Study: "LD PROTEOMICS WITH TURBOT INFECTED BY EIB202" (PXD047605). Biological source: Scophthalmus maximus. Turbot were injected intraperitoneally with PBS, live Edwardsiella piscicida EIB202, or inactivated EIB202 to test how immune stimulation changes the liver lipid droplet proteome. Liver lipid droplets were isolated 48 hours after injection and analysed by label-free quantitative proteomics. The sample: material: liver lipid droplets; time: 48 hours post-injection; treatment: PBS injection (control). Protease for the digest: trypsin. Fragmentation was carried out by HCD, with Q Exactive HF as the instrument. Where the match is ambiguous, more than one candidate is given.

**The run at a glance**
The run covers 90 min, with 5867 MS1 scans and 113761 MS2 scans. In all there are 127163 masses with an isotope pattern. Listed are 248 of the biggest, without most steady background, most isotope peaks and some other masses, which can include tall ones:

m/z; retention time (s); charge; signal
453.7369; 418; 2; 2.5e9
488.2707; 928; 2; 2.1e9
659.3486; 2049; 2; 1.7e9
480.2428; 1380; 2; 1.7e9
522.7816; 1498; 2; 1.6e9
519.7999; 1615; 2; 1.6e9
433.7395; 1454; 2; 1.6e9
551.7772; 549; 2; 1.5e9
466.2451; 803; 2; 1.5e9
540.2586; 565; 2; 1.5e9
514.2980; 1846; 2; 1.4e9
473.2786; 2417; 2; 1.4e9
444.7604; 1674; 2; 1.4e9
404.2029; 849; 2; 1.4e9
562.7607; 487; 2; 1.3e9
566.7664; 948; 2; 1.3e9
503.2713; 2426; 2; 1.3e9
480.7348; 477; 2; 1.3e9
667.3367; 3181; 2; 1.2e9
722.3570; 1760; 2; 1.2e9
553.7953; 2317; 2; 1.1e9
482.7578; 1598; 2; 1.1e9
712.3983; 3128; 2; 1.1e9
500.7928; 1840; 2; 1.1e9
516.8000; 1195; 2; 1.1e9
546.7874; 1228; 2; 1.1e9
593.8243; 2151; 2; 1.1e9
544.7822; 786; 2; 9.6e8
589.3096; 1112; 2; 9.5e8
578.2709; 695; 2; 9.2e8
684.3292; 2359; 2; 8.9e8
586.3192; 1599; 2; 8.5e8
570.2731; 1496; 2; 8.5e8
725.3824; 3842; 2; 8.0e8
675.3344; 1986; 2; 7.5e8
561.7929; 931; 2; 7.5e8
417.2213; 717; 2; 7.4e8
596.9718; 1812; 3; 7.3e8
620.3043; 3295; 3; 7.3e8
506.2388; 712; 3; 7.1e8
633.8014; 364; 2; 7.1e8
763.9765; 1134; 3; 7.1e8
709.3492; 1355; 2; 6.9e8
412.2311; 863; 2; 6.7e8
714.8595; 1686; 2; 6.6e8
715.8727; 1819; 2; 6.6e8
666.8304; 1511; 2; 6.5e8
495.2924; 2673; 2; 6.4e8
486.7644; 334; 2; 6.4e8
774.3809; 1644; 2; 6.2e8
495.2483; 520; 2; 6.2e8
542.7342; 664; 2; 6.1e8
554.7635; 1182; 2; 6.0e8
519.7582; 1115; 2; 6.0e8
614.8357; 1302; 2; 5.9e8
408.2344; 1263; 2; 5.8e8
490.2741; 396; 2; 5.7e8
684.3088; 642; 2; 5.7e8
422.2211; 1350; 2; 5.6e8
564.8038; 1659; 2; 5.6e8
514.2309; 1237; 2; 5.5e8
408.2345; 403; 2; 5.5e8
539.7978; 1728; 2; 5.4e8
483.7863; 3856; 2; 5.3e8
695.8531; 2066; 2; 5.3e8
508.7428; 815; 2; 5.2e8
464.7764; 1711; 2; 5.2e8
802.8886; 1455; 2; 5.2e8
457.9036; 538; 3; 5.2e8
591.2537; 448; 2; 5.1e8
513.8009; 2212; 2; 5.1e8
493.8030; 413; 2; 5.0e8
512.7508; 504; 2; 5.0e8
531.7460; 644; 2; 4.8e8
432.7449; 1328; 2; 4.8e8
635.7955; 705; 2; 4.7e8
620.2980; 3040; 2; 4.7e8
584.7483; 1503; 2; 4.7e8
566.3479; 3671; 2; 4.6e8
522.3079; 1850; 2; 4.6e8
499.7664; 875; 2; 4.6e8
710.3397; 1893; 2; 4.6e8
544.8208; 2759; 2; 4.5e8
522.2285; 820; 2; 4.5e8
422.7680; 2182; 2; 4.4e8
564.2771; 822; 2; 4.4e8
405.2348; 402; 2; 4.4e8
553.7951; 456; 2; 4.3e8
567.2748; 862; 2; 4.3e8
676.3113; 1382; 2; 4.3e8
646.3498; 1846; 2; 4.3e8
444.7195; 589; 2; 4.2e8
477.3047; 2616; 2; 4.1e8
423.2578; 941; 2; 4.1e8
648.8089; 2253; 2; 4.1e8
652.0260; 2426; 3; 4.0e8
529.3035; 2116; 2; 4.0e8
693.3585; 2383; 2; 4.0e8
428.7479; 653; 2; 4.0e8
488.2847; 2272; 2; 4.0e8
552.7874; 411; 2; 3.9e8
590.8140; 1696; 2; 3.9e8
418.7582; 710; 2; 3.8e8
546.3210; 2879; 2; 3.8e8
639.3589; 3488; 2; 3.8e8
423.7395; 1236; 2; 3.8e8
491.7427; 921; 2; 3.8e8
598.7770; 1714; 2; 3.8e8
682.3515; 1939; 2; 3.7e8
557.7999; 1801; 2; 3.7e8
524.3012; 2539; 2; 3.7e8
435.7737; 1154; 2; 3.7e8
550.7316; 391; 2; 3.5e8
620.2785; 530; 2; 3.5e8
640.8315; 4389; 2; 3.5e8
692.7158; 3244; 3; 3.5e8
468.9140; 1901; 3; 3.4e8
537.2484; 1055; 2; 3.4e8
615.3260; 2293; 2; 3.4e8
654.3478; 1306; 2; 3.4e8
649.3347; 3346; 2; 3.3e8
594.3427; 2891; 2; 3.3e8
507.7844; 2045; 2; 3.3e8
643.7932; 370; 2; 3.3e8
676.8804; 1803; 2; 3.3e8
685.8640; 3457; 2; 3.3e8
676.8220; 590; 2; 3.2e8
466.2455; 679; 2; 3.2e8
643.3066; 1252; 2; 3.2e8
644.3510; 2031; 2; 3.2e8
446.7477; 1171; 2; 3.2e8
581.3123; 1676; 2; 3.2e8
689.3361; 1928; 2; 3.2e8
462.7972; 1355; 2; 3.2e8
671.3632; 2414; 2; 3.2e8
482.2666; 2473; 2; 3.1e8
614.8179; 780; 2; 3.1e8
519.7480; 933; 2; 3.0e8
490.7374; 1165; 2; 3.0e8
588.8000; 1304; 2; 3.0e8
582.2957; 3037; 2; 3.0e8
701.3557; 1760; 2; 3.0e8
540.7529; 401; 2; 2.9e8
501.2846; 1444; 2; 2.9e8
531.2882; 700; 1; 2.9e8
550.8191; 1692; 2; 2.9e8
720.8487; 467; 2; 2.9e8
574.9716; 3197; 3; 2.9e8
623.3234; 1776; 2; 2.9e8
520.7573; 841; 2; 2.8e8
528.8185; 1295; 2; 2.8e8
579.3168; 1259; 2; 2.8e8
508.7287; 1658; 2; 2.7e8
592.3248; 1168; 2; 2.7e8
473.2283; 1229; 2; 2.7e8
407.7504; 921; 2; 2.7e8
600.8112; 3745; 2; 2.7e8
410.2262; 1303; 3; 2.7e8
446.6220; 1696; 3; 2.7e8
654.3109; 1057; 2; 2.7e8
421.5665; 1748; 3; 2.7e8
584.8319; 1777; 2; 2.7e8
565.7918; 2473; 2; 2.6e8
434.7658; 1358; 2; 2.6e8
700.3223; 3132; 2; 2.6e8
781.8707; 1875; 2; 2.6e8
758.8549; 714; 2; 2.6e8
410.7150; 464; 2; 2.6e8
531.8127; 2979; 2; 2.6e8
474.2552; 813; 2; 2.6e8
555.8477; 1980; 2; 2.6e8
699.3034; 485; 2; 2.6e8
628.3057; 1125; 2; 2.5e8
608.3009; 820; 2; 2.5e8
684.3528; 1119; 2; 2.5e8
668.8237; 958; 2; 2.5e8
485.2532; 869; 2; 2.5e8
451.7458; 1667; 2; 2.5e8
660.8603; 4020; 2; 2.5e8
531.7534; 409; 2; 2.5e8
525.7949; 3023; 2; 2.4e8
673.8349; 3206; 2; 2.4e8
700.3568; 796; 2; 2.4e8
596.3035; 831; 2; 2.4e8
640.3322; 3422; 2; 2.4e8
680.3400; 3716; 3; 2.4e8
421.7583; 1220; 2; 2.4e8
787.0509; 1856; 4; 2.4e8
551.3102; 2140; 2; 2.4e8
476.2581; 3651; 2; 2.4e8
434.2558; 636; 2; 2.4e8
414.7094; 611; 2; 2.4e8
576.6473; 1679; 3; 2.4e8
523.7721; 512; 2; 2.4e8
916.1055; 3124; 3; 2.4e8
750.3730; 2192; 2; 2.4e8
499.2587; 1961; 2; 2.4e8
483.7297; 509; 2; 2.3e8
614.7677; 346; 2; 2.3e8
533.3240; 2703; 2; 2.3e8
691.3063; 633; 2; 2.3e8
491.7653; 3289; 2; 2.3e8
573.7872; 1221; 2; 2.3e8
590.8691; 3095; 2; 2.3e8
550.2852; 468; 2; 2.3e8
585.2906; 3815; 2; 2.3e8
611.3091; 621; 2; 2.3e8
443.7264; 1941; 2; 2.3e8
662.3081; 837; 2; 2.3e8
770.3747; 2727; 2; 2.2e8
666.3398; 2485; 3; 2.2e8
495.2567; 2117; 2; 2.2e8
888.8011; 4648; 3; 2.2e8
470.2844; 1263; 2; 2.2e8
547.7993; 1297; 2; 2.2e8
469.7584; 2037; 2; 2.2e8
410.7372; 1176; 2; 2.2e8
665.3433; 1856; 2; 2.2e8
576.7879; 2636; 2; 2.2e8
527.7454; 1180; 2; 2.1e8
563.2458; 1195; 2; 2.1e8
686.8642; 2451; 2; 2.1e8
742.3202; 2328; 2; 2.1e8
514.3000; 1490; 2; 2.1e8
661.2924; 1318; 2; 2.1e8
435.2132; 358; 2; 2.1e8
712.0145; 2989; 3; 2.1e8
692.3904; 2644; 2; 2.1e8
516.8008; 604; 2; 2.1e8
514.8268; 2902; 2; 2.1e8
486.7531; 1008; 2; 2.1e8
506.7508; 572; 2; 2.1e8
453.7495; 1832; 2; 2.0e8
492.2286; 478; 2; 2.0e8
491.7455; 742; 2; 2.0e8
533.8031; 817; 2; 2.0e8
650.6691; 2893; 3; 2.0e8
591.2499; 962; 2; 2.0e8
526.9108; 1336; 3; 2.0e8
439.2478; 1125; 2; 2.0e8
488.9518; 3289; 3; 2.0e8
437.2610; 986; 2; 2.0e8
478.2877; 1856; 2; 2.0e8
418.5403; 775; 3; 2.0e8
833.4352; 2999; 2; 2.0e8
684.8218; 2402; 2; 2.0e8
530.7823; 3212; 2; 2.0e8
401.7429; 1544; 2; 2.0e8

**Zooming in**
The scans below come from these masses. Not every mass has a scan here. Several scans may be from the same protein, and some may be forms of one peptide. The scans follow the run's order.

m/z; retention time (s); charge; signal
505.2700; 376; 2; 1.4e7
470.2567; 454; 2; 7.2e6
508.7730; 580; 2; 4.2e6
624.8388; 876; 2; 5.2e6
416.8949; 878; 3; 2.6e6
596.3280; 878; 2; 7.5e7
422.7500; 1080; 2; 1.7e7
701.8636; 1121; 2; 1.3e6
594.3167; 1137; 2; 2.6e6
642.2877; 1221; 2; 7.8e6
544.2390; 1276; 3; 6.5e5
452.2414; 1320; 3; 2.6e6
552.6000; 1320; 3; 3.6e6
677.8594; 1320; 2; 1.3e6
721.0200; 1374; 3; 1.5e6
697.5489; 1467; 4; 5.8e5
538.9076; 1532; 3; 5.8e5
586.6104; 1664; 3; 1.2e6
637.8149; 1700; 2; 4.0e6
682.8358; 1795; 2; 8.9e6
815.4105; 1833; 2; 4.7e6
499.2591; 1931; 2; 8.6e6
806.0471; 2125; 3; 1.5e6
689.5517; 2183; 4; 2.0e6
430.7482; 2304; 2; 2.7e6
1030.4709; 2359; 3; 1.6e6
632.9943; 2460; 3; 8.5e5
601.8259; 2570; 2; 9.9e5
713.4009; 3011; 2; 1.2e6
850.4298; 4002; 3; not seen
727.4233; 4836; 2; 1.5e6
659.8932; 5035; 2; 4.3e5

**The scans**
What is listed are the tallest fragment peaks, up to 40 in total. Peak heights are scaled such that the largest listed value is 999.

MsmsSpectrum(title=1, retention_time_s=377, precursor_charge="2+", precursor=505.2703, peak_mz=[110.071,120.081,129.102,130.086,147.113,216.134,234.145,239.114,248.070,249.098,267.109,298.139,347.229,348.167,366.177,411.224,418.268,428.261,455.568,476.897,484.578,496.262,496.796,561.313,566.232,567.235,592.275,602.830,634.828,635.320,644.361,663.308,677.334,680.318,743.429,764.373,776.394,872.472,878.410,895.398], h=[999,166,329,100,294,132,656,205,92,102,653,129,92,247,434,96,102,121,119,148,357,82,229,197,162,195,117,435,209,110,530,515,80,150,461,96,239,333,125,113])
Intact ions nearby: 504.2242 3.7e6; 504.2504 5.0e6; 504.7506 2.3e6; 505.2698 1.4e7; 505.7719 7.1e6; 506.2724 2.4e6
Best hit: HEVPEAISK (confidence 99%)
Protein: Calcium-transporting ATPase (LOC118308827, A0A8D3DR24)
Peak annotations: 110.071 imm. H, 129.102 y1-H2O, 130.086 y1-NH3, 147.113 y1, 216.134 y2-H2O, 234.145 y2, 239.114 a2, 249.098 b2-H2O, 267.109 b2, 298.139 internal-PEA, 347.229 y3, 348.167 b3-H2O, 366.177 b3, 411.224 internal-PEAI, 418.268 y4, 496.262 parent-H2O++, 592.275 b5, 644.361 y6, 663.308 b6, 743.429 y7, 776.394 b7, 872.472 y8

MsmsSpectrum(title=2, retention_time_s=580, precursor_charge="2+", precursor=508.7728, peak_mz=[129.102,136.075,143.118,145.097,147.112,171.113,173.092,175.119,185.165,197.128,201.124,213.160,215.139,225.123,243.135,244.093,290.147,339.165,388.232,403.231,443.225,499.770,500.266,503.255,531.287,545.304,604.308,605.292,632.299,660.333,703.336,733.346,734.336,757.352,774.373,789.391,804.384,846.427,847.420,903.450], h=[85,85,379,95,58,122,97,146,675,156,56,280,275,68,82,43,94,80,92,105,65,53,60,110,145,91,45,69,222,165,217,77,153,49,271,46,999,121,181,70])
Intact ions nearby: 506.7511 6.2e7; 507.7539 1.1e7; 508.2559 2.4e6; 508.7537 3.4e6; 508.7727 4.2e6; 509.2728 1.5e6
Best hit: LVTAEDVNR (confidence 99%)
Protein: Uncharacterized protein (F2P81_019045, A0A6A4SDS6)
Peak annotations: 145.097 internal-TA-CO, 173.092 internal-TA, 175.119 y1, 185.165 a2, 201.124 internal-VT, 213.160 b2, 388.232 y3, 443.225 y8-H2O++, 499.770 parent-H2O++, 503.255 y4, 632.299 y5, 703.336 y6, 804.384 y7, 903.450 y8

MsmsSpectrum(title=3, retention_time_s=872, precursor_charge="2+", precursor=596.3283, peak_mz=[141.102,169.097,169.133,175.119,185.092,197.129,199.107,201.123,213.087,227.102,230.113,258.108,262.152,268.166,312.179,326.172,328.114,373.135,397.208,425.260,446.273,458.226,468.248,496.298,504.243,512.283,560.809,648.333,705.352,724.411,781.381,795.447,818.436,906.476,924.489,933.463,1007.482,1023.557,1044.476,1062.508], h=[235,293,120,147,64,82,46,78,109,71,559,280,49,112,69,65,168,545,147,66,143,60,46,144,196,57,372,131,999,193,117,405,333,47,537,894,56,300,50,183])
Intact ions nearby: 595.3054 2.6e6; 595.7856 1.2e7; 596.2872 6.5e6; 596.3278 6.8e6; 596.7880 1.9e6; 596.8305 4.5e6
Best hit: APVEAEVAIHR (confidence 99%)
Protein: Small ribosomal subunit protein uS10 (rps20, A0A8D3CJV6)
Peak annotations: 141.102 a2, 169.097 b2, 175.119 y1, 268.166 b3, 312.179 y2, 326.172 internal-PVE, 397.208 b4, 425.260 y3, 468.248 b5, 496.298 y4, 512.283 y9++, 560.809 y10++, 724.411 y6, 795.447 y7, 906.476 y8-H2O, 924.489 y8, 1023.557 y9

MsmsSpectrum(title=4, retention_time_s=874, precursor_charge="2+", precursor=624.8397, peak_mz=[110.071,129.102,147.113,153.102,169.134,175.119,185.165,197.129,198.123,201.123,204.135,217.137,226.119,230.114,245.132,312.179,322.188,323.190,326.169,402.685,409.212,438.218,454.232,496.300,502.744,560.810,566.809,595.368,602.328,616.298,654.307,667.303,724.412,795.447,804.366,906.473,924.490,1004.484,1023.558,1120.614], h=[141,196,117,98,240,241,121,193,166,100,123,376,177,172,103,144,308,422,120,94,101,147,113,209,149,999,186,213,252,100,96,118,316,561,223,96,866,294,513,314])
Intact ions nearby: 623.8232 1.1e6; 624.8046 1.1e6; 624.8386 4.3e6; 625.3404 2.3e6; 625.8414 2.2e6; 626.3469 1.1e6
Compared with scan 3, the neutral mass is about 57.02 Da heavier. The peaks in common include that scan's y1, y2, y4, y6, y7, y8, y9 and y10++. Moved by the same mass: scan 3's b2 to 226.119, b4 to 454.232.
Best hit: (+57.02)-APVEAEVAIHR (confidence 85%)
Protein: Small ribosomal subunit protein uS10 (rps20, A0A8D3CJV6)
Peak annotations: 110.071 imm. H, 169.134 internal-PV-CO, 175.119 y1, 197.129 internal-PV, 198.123 a2, 226.119 b2, 312.179 y2, 322.188 internal-AIH, 326.169 internal-PVE, 454.232 b4, 496.300 y4, 560.810 y10++, 595.368 y5, 654.307 b6, 724.412 y6, 795.447 y7, 906.473 y8-H2O, 924.490 y8, 1023.558 y9, 1120.614 y10

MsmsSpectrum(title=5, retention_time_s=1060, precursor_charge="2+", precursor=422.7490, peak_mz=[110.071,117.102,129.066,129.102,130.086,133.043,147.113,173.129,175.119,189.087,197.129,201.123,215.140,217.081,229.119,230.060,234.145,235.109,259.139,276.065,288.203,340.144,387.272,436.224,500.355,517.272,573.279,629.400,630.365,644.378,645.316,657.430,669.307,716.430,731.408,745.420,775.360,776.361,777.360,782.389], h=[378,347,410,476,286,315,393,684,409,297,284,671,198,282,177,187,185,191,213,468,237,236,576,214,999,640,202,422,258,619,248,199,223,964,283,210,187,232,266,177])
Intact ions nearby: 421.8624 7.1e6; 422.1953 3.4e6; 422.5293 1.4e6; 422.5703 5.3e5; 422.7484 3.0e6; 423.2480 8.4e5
Best hit: GASEIVLR (confidence 95%)
Protein: Calcium-transporting ATPase (LOC118308827, A0A8D3DR24)
Peak annotations: 129.066 b2, 175.119 y1, 288.203 y2, 387.272 y3, 500.355 y4, 629.400 y5, 716.430 y6

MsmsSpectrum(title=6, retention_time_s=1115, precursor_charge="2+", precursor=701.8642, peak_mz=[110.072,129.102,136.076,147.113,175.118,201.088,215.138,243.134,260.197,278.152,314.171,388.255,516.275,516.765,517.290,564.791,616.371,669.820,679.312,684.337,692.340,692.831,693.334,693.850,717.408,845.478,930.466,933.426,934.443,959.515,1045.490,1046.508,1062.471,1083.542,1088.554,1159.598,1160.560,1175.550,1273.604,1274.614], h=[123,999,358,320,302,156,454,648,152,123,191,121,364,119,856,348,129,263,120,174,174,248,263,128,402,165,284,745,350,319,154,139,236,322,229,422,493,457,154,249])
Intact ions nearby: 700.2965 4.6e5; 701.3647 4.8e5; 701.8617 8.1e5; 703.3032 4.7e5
Best hit: KVIEPMAC(+57.02)EGLR (confidence 90%)
Protein: Calcium-transporting ATPase (LOC118308827, A0A8D3DR24)
Peak annotations: 175.118 y1, 933.426 y8, 1062.471 y9, 1175.550 y10, 1274.614 y11
Likely co-fragmented peptide: LEAENQTVEQLK, 2+, precursor 701.36. Ions: 147.113 y1, 243.134 b2, 260.197 y2, 314.171 b3, 388.255 y3, 717.408 y6, 959.515 y8, 1088.554 y9, 1159.598 y10

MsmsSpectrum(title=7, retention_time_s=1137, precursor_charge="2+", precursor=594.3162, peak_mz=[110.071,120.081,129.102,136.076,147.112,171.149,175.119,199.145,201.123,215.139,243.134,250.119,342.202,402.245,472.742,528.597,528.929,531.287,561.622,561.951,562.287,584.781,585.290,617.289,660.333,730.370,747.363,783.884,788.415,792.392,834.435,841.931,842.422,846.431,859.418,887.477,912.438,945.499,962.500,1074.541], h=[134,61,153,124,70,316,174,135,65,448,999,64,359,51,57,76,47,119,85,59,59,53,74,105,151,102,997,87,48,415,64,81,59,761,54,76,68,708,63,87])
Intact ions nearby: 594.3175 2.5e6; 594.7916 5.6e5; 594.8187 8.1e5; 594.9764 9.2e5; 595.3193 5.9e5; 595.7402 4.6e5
Best hit: LEVVSEEVQR (confidence 99%)
Protein: Rapunzel 4 (rpz4, A0A8D3AN40)
Peak annotations: 171.149 internal-VV-CO, 175.119 y1, 199.145 internal-VV, 215.139 a2, 243.134 b2, 342.202 b3, 402.245 y3, 531.287 y4, 660.333 y5, 747.363 y6, 846.431 y7, 945.499 y8, 1074.541 y9

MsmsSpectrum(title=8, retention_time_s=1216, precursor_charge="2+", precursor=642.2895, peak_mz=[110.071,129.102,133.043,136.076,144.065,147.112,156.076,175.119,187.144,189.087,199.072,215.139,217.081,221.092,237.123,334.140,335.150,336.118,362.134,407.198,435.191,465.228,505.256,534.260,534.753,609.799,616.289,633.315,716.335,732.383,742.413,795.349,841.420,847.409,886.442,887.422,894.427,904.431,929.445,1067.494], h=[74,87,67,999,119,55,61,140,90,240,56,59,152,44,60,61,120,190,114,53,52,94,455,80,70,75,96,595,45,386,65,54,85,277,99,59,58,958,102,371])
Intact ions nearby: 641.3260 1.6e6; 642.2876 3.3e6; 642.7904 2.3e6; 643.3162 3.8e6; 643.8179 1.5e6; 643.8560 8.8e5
Best hit: DTYGDVQGLC(+57.02)R (confidence 99%)
Protein: Calcium-transporting ATPase (LOC118308827, A0A8D3DR24)
Peak annotations: 133.043 imm. C(cam), 136.076 imm. Y, 175.119 y1, 189.087 a2, 199.072 b2-H2O, 217.081 b2, 221.092 internal-YG, 335.150 y2, 336.118 internal-YGD, 362.134 b3-H2O, 435.191 internal-YGDV, 505.256 y4, 616.289 y5-NH3, 633.315 y5, 732.383 y6, 847.409 y7, 904.431 y8, 1067.494 y9

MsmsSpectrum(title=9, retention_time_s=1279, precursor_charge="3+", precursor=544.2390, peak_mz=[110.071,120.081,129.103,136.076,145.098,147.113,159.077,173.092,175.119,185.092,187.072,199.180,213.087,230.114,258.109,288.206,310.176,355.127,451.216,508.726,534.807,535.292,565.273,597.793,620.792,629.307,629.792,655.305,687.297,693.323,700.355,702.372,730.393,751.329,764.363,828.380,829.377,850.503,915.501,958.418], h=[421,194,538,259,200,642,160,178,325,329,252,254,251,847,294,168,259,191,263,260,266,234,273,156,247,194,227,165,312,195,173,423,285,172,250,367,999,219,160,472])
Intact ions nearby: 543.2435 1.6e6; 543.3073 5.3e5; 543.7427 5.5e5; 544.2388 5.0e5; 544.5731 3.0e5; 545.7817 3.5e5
Best hit: EGADEIDHAEM(+15.99)ELR (confidence 99%)
Protein: Calcium-transporting ATPase (LOC118308827, A0A8D3DR24)
Peak annotations: 110.071 imm. H, 159.077 a2, 175.119 y1, 187.072 b2, 230.114 a3, 258.109 b3, 288.206 y2, 355.127 b4-H2O, 451.216 y7++, 508.726 y8++, 565.273 y9++, 597.793 y10-CH4SO++, 620.792 y10-H2O++, 629.792 y10++, 655.305 y11-CH4SO++, 687.297 y11++, 693.323 y5, 751.329 y13++, 764.363 y6

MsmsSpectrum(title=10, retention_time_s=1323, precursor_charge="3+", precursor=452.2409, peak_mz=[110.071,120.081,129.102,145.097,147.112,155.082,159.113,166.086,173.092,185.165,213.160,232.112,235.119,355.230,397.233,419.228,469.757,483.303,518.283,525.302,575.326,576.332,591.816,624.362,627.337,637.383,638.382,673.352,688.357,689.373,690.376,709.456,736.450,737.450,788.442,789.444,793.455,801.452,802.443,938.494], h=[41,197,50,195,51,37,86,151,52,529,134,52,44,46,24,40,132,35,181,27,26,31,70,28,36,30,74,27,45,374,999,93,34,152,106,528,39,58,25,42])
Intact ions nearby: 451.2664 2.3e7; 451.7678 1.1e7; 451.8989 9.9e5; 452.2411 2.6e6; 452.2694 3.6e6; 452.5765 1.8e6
Best hit: TAFPHLQDAQVK (confidence 99%)
Protein: Exportin-1 (SMAX5B_008601, A0A2U9CCX8)
Peak annotations: 110.071 imm. H, 120.081 imm. F, 129.102 y1-H2O, 145.097 a2, 147.112 y1, 155.082 b2-H2O, 173.092 b2, 469.757 y8++, 518.283 y9++, 591.816 y10++, 627.337 y11++, 688.357 y6, 801.452 y7, 938.494 y8

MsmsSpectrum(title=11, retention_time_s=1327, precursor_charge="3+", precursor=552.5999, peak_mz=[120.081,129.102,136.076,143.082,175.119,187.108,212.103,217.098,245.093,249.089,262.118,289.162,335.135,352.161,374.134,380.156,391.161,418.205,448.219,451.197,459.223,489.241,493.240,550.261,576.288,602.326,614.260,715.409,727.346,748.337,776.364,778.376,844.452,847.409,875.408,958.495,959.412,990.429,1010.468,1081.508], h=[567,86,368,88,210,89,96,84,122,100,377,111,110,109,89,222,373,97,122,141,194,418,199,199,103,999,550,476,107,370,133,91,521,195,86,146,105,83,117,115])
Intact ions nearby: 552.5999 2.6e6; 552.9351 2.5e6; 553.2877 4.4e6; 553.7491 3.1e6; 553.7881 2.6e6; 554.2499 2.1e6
Best hit: M(+15.99)TVVQAYVGDTHYR (confidence 99%)
Protein: Calcium-transporting ATPase (LOC118308827, A0A8D3DR24)
Peak annotations: 136.076 imm. Y, 175.119 y1, 249.089 b2, 576.288 y4, 748.337 y6, 847.409 y7, 1010.468 y8, 1081.508 y9
Likely co-fragmented peptide: FNEILAENR, 2+, precursor 553.29. Ions: 262.118 b2, 289.162 y2, 391.161 b3, 418.205 y3, 489.241 y4, 602.326 y5, 715.409 y6, 844.452 y7, 958.495 y8

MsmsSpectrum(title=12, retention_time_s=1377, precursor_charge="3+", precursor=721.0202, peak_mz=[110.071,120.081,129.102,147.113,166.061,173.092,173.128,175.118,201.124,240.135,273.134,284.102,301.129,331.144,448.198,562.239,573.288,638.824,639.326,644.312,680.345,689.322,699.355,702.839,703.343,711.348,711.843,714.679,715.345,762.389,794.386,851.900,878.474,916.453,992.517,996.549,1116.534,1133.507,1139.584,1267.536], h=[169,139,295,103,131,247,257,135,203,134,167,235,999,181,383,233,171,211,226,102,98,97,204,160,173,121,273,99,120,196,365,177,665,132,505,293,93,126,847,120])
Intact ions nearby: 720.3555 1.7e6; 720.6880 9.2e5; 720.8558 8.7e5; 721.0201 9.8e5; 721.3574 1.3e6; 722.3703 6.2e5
Best hit: SLEKDPMLLSGTHVM(+15.99)EGSGR picked at isotope +1 (confidence 90%)
Protein: Calcium-transporting ATPase (LOC118308827, A0A8D3DR24)
Peak annotations: 110.071 imm. H, 173.128 a2, 175.118 y1, 201.124 b2, 573.288 b5, 680.345 y13++, 699.355 parent-CH4SO+++, 714.679 parent-H2O+++, 762.389 y15-CH4SO++, 794.386 y15++, 851.900 y16++, 1133.507 y11

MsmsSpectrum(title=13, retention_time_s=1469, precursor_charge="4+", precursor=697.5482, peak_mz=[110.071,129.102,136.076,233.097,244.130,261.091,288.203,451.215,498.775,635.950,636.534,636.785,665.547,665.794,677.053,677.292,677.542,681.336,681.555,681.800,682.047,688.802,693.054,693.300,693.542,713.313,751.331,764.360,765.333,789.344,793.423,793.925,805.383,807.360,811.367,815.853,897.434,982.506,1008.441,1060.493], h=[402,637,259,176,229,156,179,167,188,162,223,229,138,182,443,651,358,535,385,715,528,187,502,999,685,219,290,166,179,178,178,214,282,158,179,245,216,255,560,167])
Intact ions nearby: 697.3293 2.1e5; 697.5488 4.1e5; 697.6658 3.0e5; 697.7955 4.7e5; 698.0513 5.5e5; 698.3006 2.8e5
Relative to scan 9, the neutral mass is about 1156.47 Da heavier. Recurring here: scan 9's y2, y6, y7++ and y13++.
Best hit: EDIHEEEM(+15.99)KEGADEIDHAEM(+15.99)ELR (confidence 90%)
Protein: Calcium-transporting ATPase (LOC118308827, A0A8D3DR24)
Peak annotations: 110.071 imm. H, 288.203 y2, 451.215 y7++, 635.950 y16+++, 636.534 y21++++, 636.785 y21++++ iso1, 693.300 parent-NH3++++, 751.331 y13++, 764.360 y6, 815.853 y14++

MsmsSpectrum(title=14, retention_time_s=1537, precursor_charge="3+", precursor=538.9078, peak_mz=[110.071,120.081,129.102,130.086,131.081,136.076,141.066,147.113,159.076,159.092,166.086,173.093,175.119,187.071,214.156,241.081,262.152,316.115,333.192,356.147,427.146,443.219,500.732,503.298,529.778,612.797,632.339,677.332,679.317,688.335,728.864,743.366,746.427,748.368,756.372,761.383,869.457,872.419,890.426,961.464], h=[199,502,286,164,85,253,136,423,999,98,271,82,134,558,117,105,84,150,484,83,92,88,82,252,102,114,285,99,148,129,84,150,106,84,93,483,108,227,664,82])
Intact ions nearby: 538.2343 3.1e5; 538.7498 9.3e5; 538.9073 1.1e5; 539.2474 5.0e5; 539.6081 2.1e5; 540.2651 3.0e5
Relative to scan 9, this peptide measures about 15.99 Da lighter. Shared peaks include scan 9's b2 and y1. Shifted by that mass, divided by the ion's charge: that scan's y5 to 677.332, y6 to 748.368, y7++ to 443.219, y8++ to 500.732.
Best hit: EGADEIDHAEMELR (confidence 99%)
Protein: Calcium-transporting ATPase (LOC118308827, A0A8D3DR24)
Peak annotations: 110.071 imm. H, 159.076 a2, 175.119 y1, 187.071 b2, 316.115 internal-ADE, 443.219 y7++, 500.732 y8++, 612.797 y10-H2O++, 677.332 y5, 679.317 y11++, 748.368 y6

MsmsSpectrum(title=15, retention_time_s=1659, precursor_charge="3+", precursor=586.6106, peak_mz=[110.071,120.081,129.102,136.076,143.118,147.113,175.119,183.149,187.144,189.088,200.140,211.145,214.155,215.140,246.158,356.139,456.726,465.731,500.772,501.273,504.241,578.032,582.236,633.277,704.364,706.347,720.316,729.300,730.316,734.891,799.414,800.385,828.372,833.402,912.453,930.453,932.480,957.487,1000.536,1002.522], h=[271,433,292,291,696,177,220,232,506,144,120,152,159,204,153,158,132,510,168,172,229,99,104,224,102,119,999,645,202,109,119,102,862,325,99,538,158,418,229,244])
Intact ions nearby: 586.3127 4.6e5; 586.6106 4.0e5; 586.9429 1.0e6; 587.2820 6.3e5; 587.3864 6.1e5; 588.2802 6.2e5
Best hit: M(+15.99)AHPEFVPLSEEEAR (confidence 98%)
Protein: Calcium-transporting ATPase (LOC118308827, A0A8D3DR24)
Peak annotations: 110.071 imm. H, 120.081 imm. F, 175.119 y1, 183.149 internal-PL-CO, 211.145 internal-PL, 246.158 y2, 356.139 b3, 456.726 y8-H2O++, 465.731 y8++, 504.241 y4, 582.236 b5, 720.316 y6, 729.300 b6, 828.372 b7, 833.402 y7, 930.453 y8

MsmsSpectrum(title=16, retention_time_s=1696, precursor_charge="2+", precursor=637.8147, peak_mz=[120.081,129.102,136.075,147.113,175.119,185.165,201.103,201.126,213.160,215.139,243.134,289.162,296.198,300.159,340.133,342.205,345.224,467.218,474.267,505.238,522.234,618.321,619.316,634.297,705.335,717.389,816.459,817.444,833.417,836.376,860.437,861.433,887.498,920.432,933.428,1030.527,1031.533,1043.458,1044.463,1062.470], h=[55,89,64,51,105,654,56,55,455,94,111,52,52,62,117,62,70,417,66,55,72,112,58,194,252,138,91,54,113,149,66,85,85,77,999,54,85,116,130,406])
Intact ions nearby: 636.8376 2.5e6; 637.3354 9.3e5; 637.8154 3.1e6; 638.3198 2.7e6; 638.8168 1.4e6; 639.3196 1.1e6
Compared with scan 6, the neutral mass is about 128.10 Da lighter. Shared peaks include scan 6's y1, y8 and y9.
Best hit: VIEPMAC(+57.02)EGLR (confidence 99%)
Protein: Calcium-transporting ATPase (LOC118308827, A0A8D3DR24)
Peak annotations: 175.119 y1, 185.165 a2, 213.160 b2, 215.139 internal-IE-CO, 243.134 internal-IE, 342.205 b3, 345.224 y3, 467.218 y8++, 474.267 y4, 634.297 y5, 705.335 y6, 836.376 y7, 933.428 y8, 1044.463 y9-H2O, 1062.470 y9

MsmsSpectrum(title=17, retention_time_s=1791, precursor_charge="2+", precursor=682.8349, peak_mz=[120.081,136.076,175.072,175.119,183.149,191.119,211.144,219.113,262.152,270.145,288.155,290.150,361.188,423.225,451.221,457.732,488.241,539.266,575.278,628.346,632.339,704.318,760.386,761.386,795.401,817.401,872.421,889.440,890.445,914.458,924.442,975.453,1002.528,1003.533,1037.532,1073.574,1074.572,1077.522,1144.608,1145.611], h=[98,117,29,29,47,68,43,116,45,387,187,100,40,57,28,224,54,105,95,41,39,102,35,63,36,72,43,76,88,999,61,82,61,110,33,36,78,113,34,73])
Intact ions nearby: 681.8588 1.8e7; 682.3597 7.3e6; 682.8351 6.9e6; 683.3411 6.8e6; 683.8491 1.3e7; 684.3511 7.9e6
Best hit: SSLYPLESPESR (confidence 90%)
Protein: Calcium-transporting ATPase (LOC118308827, A0A8D3DR24)
Peak annotations: 136.076 imm. Y, 175.072 b2, 175.119 y1, 183.149 internal-PL-CO, 211.144 internal-PL, 262.152 y2, 270.145 b3-H2O, 288.155 b3, 423.225 a4, 451.221 b4, 457.732 y8++, 488.241 y4, 539.266 y9++, 575.278 y5, 704.318 y6, 817.401 y7, 914.458 y8, 1077.522 y9

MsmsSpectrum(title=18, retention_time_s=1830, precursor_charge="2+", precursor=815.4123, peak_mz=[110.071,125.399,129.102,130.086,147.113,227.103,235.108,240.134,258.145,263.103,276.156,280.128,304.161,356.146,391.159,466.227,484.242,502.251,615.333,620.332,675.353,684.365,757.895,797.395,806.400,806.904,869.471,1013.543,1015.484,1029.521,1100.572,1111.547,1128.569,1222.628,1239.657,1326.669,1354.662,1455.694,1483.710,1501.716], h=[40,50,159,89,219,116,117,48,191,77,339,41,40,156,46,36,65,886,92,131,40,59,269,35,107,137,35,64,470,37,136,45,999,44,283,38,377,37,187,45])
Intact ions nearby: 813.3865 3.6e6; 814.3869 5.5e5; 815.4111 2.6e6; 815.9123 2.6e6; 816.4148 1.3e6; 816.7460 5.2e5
Best hit: DFQPIREEIPEEK (confidence 99%)
Protein: Calcium-transporting ATPase (LOC118308827, A0A8D3DR24)
Peak annotations: 129.102 y1-H2O, 130.086 y1-NH3, 147.113 y1, 227.103 internal-PE, 235.108 a2, 258.145 y2-H2O, 263.103 b2, 276.156 y2, 356.146 internal-PEE, 391.159 b3, 484.242 y4-H2O, 502.251 y4, 615.333 y5, 620.332 y10++, 675.353 y11-H2O++, 684.365 y11++, 757.895 y12++, 806.400 parent-H2O++, 806.904 parent-H2O++ iso1, 1015.484 b8, 1029.521 y8, 1100.572 a9, 1111.547 b9-NH3, 1128.569 b9, 1222.628 y10-NH3, 1239.657 y10, 1326.669 a11, 1354.662 b11, 1483.710 b12

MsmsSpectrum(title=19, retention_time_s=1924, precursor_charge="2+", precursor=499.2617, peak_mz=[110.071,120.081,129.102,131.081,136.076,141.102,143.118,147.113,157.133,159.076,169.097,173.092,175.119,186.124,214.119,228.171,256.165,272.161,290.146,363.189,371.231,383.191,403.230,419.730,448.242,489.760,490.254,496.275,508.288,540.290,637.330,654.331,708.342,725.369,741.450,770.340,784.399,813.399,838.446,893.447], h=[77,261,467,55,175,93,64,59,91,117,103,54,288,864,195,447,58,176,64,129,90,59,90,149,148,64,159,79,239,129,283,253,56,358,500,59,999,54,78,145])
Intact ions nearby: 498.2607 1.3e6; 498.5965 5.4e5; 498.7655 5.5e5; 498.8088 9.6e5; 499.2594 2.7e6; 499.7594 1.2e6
Best hit: NVFEGIYR (confidence 65%)
Protein: Calcium-transporting ATPase (LOC118308827, A0A8D3DR24), if the peptide is right
Peak annotations: 120.081 imm. F, 136.076 imm. Y, 175.119 y1, 186.124 a2, 214.119 b2, 490.254 parent-H2O++, 508.288 y4, 637.330 y5, 784.399 y6

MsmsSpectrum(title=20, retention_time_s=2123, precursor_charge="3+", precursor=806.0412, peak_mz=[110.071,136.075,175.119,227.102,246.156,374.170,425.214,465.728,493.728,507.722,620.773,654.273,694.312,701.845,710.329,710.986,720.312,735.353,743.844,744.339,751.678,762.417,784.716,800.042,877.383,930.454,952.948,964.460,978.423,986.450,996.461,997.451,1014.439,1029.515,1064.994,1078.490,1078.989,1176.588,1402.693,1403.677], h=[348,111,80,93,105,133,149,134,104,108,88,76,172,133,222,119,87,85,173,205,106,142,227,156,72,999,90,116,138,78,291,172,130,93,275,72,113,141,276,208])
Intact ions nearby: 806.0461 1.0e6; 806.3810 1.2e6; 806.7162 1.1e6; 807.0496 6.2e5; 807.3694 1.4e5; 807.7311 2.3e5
Relative to scan 15, the neutral mass is about 658.29 Da heavier. Shared peaks include scan 15's y1, y2, y6, y8 and y8++. Shifted by that mass: that scan's b3 to 1014.439 (b9 here).
Best hit: SSIHSFM(+15.99)AHPEFVPLSEEEAR (confidence 90%)
Protein: Calcium-transporting ATPase (LOC118308827, A0A8D3DR24)
Peak annotations: 110.071 imm. H, 175.119 y1, 227.102 internal-PE, 246.156 y2, 374.170 internal-PEF, 425.214 b4, 465.728 y8++, 507.722 b9++, 620.773 b11++, 694.312 b12++, 701.845 y12++, 710.329 y18+++, 720.312 y6, 743.844 b13++, 744.339 b13++ iso1, 784.716 parent-CH4SO+++, 800.042 parent-H2O+++, 877.383 b8, 930.454 y8, 952.948 y16++, 964.460 y17-CH4SO++, 986.450 a9, 996.461 y17++, 1014.439 b9, 1029.515 y9, 1064.994 y18++, 1176.588 y10, 1402.693 y12

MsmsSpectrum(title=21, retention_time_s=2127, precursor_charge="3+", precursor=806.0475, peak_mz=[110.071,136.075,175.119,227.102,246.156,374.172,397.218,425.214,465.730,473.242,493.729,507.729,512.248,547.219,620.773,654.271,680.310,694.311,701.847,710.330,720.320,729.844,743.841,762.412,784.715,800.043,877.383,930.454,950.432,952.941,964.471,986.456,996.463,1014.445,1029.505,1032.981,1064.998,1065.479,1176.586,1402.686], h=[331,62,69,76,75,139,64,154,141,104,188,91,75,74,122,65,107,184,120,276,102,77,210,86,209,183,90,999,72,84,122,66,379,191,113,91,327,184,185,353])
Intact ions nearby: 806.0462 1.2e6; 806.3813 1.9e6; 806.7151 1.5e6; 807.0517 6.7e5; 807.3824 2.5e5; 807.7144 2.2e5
Same precursor as scan 20 and at about the same time. The peaks in common include scan 20's y8++, y10, y12, y12++, y16++, y17++, y18++ and y18+++.
Best hit: SSIHSFM(+15.99)AHPEFVPLSEEEAR (confidence 99%)
Protein: Calcium-transporting ATPase (LOC118308827, A0A8D3DR24)
Peak annotations: 110.071 imm. H, 175.119 y1, 227.102 internal-PE, 246.156 y2, 374.172 internal-PEF, 397.218 a4, 425.214 b4, 465.730 y8++, 473.242 internal-PEFV, 507.729 b9++, 512.248 b5, 620.773 b11++, 694.311 b12++, 701.847 y12++, 710.330 y18+++, 720.320 y6, 743.841 b13++, 784.715 parent-CH4SO+++, 800.043 parent-H2O+++, 877.383 b8, 930.454 y8, 952.941 y16++, 986.456 a9, 996.463 y17++, 1014.445 b9, 1064.998 y18++, 1176.586 y10, 1402.686 y12

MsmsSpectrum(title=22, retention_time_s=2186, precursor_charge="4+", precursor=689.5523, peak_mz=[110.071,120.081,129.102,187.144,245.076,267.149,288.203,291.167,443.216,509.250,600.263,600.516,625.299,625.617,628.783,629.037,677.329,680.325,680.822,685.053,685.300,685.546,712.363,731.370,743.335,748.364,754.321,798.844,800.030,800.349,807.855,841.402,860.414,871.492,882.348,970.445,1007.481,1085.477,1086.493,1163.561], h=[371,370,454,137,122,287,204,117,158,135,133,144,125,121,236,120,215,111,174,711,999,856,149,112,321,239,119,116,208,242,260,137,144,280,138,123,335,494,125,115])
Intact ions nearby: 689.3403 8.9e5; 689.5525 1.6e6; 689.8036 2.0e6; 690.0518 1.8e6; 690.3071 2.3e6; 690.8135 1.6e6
Against scan 14, the neutral mass is about 1140.48 Da heavier. Shared peaks include that scan's y5, y6 and y7++.
Best hit: EDIHEEEMKEGADEIDHAEMELR (confidence 90%)
Protein: Calcium-transporting ATPase (LOC118308827, A0A8D3DR24)
Peak annotations: 110.071 imm. H, 245.076 b2, 288.203 y2, 443.216 y7++, 600.263 y20++++, 600.516 y20++++ iso1, 677.329 y5, 685.053 parent-H2O++++, 685.300 parent-NH3++++, 685.546 parent-NH3++++ iso1, 743.335 y13++, 748.364 y6, 754.321 y19+++, 798.844 y14-H2O++, 807.855 y14++, 882.348 b7
Likely co-fragmented peptide: FFDEESYSSLR, 2+, precursor 690.31. Ions: 712.363 y6, 841.402 y7, 970.445 y8, 1085.477 y9

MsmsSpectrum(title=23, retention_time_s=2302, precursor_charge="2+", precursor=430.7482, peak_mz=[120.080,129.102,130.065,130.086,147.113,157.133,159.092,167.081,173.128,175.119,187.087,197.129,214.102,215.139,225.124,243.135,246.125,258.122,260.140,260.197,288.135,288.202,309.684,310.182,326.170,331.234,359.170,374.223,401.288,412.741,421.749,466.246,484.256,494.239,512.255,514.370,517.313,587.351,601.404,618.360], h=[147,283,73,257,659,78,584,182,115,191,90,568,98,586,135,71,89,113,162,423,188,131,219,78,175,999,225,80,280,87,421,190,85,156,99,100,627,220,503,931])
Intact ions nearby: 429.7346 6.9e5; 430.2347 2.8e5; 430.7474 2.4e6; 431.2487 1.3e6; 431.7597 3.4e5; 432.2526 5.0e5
Best hit: ELTWALK (confidence 99%)
Protein: Uncharacterized protein (F2P81_019045, A0A6A4SDS6)
Peak annotations: 129.102 y1-H2O, 130.086 y1-NH3, 147.113 y1, 159.092 imm. W, 215.139 a2, 225.124 b2-H2O, 243.135 b2, 258.122 internal-WA, 260.140 internal-TW-CO, 260.197 y2, 288.135 internal-TW, 309.684 y5++, 326.170 b3-H2O, 331.234 y3, 359.170 internal-TWA, 512.255 b4-H2O, 517.313 y4, 618.360 y5

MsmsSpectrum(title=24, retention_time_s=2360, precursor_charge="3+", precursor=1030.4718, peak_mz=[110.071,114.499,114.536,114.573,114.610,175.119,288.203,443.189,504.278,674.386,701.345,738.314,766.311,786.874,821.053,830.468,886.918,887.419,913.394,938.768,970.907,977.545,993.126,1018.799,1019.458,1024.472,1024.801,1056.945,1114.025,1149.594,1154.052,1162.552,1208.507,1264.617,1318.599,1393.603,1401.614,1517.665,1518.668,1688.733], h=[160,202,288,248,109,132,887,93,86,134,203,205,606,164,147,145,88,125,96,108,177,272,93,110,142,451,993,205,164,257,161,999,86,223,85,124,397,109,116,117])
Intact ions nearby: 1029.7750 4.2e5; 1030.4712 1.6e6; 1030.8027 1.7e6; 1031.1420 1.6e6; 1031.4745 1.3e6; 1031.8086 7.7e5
Best hit: (+42.01)-ANNTADHPPGNSVAEGNHDGDFGVAVTDLR (confidence 90%)
Protein: Calcium-transporting ATPase (LOC118308827, A0A8D3DR24)
Peak annotations: 110.071 imm. H, 175.119 y1, 288.203 y2, 443.189 b4, 504.278 y4, 674.386 y6, 701.345 y13++, 738.314 a7, 766.311 b7, 786.874 y15++, 830.468 y8, 886.918 y17++, 887.419 y17++ iso1, 913.394 b18++, 970.907 b19++, 977.545 y9, 1024.472 parent-H2O+++, 1024.801 parent-NH3+++, 1056.945 b21++, 1114.025 y22++, 1149.594 y11, 1154.052 y23-NH3++, 1162.552 y23++, 1208.507 b24++, 1264.617 y12, 1401.614 b28++, 1517.665 b15, 1518.668 b15 iso1, 1688.733 b17

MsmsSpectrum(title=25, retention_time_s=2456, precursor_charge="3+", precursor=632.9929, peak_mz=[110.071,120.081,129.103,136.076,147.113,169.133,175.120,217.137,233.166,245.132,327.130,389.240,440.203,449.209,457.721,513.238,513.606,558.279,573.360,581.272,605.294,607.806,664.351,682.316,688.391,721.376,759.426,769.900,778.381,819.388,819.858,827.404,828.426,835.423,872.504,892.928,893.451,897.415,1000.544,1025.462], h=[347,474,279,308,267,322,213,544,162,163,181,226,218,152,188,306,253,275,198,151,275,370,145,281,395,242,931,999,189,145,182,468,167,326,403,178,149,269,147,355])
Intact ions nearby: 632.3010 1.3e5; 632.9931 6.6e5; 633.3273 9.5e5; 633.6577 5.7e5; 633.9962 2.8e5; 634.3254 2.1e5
Best hit: DQSHLTSQQLADAIIEK (confidence 99%)
Protein: Rapunzel 4 (rpz4, A0A8D3AN40)
Peak annotations: 110.071 imm. H, 129.103 y1-H2O, 147.113 y1, 389.240 y3, 440.203 b8-H2O++, 449.209 b8++, 513.238 b9++, 573.360 y5, 581.272 b5, 605.294 b11++, 682.316 b6, 688.391 y6, 759.426 y7, 872.504 y8, 897.415 b8, 1025.462 b9

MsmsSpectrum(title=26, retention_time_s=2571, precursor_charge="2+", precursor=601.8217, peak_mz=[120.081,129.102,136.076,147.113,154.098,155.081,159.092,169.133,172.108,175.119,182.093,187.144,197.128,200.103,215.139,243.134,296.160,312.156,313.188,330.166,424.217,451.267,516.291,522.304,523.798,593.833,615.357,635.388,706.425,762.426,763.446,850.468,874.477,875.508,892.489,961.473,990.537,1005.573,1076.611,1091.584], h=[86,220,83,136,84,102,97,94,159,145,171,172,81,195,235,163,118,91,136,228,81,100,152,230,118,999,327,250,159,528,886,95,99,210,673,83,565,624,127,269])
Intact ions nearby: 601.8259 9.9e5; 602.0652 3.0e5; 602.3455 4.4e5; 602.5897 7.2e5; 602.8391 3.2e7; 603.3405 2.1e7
Best hit: KHSSMTRLSR (confidence 25%); else (+42.01)-GDKELTWALK (confidence 10%)
Peak annotations (best match): 175.119 y1, 615.357 y5-NH3, 850.468 y7

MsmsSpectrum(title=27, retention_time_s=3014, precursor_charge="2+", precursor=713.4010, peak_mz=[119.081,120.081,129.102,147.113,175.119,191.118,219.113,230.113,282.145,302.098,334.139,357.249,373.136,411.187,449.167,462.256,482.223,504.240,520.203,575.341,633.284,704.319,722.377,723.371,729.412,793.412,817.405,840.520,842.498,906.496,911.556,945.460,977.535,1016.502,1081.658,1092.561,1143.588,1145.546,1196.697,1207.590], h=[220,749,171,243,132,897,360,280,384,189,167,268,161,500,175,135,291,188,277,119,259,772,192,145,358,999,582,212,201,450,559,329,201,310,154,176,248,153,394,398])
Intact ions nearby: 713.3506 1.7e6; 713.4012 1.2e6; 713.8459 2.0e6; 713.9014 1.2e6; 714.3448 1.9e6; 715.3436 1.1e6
Best hit: TQDGIALEIQPLK (confidence 99%)
Protein: Calcium-transporting ATPase (LOC118308827, A0A8D3DR24)
Peak annotations: 129.102 y1-H2O, 147.113 y1, 230.113 b2, 357.249 y3, 840.520 y7, 911.556 y8, 1081.658 y10, 1196.697 y11
Likely co-fragmented peptide: AFDDAIAM(+15.99)LDTVK, 2+, precursor 713.35. Ions: 219.113 b2, 334.139 b3, 449.167 b4, 462.256 y4, 520.203 b5, 575.341 y5, 633.284 b6, 722.377 y6, 793.412 y7, 906.496 y8, 977.535 y9, 1092.561 y10, 1207.590 y11

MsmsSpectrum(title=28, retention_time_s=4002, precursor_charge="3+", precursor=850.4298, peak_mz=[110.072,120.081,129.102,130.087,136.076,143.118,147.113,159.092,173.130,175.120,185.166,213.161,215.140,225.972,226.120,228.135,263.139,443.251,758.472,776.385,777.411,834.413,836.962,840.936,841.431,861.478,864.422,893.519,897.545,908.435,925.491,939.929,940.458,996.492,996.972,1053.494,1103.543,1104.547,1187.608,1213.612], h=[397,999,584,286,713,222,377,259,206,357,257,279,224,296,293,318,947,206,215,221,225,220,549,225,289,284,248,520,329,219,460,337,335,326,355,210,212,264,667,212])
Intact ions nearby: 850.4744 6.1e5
Best hit: LDITLLDNVVNSM(+15.99)YHDIGSQQR picked at isotope +2 (confidence 45%)
Protein: a variant or close relative of Exportin-1 (SMAX5B_008601, A0A2U9CCX8), if the peptide is right
Peak annotations: 110.072 imm. H, 136.076 imm. Y, 175.120 y1, 443.251 b4, 864.422 b15-NH3++, 939.929 y16++, 940.458 y8, 1103.543 y9, 1104.547 y9 iso1

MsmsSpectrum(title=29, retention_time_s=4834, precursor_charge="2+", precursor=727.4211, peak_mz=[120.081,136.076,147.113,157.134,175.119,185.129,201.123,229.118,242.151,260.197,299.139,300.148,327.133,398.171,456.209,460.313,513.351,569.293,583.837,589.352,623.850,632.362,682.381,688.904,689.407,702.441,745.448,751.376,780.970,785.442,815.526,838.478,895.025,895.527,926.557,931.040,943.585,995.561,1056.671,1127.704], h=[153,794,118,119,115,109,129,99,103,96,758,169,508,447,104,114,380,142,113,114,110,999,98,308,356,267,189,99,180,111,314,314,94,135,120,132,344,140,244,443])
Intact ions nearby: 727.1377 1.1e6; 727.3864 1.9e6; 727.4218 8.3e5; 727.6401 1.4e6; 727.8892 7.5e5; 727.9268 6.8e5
Best hit: YYALQILETVIK (confidence 99%)
Protein: Exportin-1 (SMAX5B_008601, A0A2U9CCX8)
Peak annotations: 136.076 imm. Y, 147.113 y1, 157.134 internal-AL-CO, 185.129 internal-AL, 201.123 internal-TV, 242.151 internal-LQ, 260.197 y2, 299.139 a2, 327.133 b2, 398.171 b3, 460.313 y4, 589.352 y5, 702.441 y6, 815.526 y7, 926.557 y8-NH3, 943.585 y8, 1056.671 y9, 1127.704 y10

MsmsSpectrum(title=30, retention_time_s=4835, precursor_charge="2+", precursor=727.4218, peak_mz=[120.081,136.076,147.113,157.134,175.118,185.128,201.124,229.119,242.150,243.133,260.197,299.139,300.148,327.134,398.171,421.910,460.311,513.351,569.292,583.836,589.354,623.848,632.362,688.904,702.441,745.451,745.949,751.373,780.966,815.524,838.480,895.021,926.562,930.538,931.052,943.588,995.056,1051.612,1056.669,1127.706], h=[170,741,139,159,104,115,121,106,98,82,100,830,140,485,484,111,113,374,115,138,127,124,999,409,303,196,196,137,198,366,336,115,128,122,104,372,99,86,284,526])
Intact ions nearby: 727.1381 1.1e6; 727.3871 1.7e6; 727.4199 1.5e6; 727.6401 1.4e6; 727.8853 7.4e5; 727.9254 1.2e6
The same precursor as scan 29 and at about the same time. Shared peaks include scan 29's y2, y4, y5, y6, y7, y8, y9 and y10.
Best hit: YYALQILETVIK (confidence 99%)
Protein: Exportin-1 (SMAX5B_008601, A0A2U9CCX8)
Peak annotations: 136.076 imm. Y, 147.113 y1, 157.134 internal-AL-CO, 185.128 internal-AL, 201.124 internal-TV, 242.150 internal-LQ, 243.133 internal-LE, 260.197 y2, 299.139 a2, 327.134 b2, 398.171 b3, 460.311 y4, 589.354 y5, 702.441 y6, 815.524 y7, 926.562 y8-NH3, 943.588 y8, 1056.669 y9, 1127.706 y10

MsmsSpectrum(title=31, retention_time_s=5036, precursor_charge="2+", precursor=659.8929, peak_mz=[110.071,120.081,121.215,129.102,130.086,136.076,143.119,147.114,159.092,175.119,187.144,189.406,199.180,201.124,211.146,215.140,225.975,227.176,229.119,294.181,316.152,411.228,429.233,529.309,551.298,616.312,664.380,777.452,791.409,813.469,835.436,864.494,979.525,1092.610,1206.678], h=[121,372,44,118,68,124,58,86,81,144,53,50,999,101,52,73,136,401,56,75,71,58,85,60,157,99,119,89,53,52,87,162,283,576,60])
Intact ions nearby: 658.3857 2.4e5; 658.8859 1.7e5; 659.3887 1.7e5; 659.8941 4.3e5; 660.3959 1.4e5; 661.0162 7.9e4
Best hit: LILDSIIWAFK (confidence 99%)
Protein: a variant or close relative of Exportin-1 (SMAX5B_008601, A0A2U9CCX8)
Peak annotations: 120.081 imm. F, 129.102 y1-H2O, 130.086 y1-NH3, 147.114 y1, 159.092 imm. W, 199.180 a2, 201.124 internal-SI, 227.176 b2, 229.119 internal-LD, 294.181 y2, 316.152 internal-LDS, 429.233 internal-ILDS, 551.298 y4, 664.380 y5, 864.494 y7, 979.525 y8, 1092.610 y9

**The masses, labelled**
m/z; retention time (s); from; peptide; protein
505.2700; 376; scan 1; HEVPEAISK; Calcium-transporting ATPase (A0A8D3DR24)
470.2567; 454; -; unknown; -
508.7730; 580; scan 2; LVTAEDVNR; Uncharacterized protein (A0A6A4SDS6)
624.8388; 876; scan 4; (+57.02)-APVEAEVAIHR; rps20
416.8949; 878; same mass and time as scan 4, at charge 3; (+57.02)-APVEAEVAIHR; rps20
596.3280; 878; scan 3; APVEAEVAIHR; rps20
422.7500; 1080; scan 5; GASEIVLR; Calcium-transporting ATPase (A0A8D3DR24)
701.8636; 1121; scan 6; KVIEPMAC(+57.02)EGLR; Calcium-transporting ATPase (A0A8D3DR24)
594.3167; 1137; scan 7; LEVVSEEVQR; rpz4
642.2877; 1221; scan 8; DTYGDVQGLC(+57.02)R; Calcium-transporting ATPase (A0A8D3DR24)
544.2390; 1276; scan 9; EGADEIDHAEM(+15.99)ELR; Calcium-transporting ATPase (A0A8D3DR24)
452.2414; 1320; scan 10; TAFPHLQDAQVK; Exportin-1 (A0A2U9CCX8)
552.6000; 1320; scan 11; M(+15.99)TVVQAYVGDTHYR; Calcium-transporting ATPase (A0A8D3DR24)
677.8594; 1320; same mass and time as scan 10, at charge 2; TAFPHLQDAQVK; Exportin-1 (A0A2U9CCX8)
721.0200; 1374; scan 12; SLEKDPMLLSGTHVM(+15.99)EGSGR picked at isotope +1; Calcium-transporting ATPase (A0A8D3DR24)
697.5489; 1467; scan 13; EDIHEEEM(+15.99)KEGADEIDHAEM(+15.99)ELR; Calcium-transporting ATPase (A0A8D3DR24)
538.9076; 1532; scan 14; EGADEIDHAEMELR; Calcium-transporting ATPase (A0A8D3DR24)
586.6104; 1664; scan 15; M(+15.99)AHPEFVPLSEEEAR; Calcium-transporting ATPase (A0A8D3DR24)
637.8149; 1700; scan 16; VIEPMAC(+57.02)EGLR; Calcium-transporting ATPase (A0A8D3DR24)
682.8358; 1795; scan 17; SSLYPLESPESR; Calcium-transporting ATPase (A0A8D3DR24)
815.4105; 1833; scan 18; DFQPIREEIPEEK; Calcium-transporting ATPase (A0A8D3DR24)
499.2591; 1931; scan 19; NVFEGIYR (uncertain); Calcium-transporting ATPase (A0A8D3DR24), if the peptide is right
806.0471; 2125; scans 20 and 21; SSIHSFM(+15.99)AHPEFVPLSEEEAR; Calcium-transporting ATPase (A0A8D3DR24)
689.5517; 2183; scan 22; EDIHEEEMKEGADEIDHAEMELR; Calcium-transporting ATPase (A0A8D3DR24)
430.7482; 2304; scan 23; ELTWALK; Uncharacterized protein (A0A6A4SDS6)
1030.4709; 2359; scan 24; (+42.01)-ANNTADHPPGNSVAEGNHDGDFGVAVTDLR; Calcium-transporting ATPase (A0A8D3DR24)
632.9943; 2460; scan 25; DQSHLTSQQLADAIIEK; rpz4
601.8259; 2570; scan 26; KHSSMTRLSR (only a guess); -
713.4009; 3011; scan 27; TQDGIALEIQPLK; Calcium-transporting ATPase (A0A8D3DR24)
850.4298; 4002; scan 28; LDITLLDNVVNSM(+15.99)YHDIGSQQR picked at isotope +2 (only a guess); a variant or close relative of Exportin-1 (A0A2U9CCX8), if the peptide is right
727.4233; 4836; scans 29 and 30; YYALQILETVIK; Exportin-1 (A0A2U9CCX8)
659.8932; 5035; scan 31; LILDSIIWAFK; a variant or close relative of Exportin-1 (A0A2U9CCX8)

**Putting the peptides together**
- Scans 1, 5, 6, 8, 9, 11, 12, 13, 14, 15, 16, 17, 18, 20, 21, 22, 24 and 27: 15 peptides of Calcium-transporting ATPase (LOC118308827, A0A8D3DR24). These scans cover residues 2-31, 47-57, 250-269, 319-331, 483-496, 557-569, 600-607, 633-644, 686-694, 1072-1094 and 1119-1151 of its 1238 residues. Scan 19 may belong here too.
- Scans 2 and 23: 2 peptides of Uncharacterized protein (F2P81_019045, A0A6A4SDS6). These scans cover residues 122-128 and 139-147 of its 235 residues.
- Scans 7 and 25: 2 peptides of Rapunzel 4 (rpz4, A0A8D3AN40). These scans cover residues 74-83 and 247-263 of its 391 residues.
- Scans 10, 29, 30 and 31: 3 peptides of Exportin-1 (SMAX5B_008601, A0A2U9CCX8) or of its close relatives. Scan 28 may belong here too.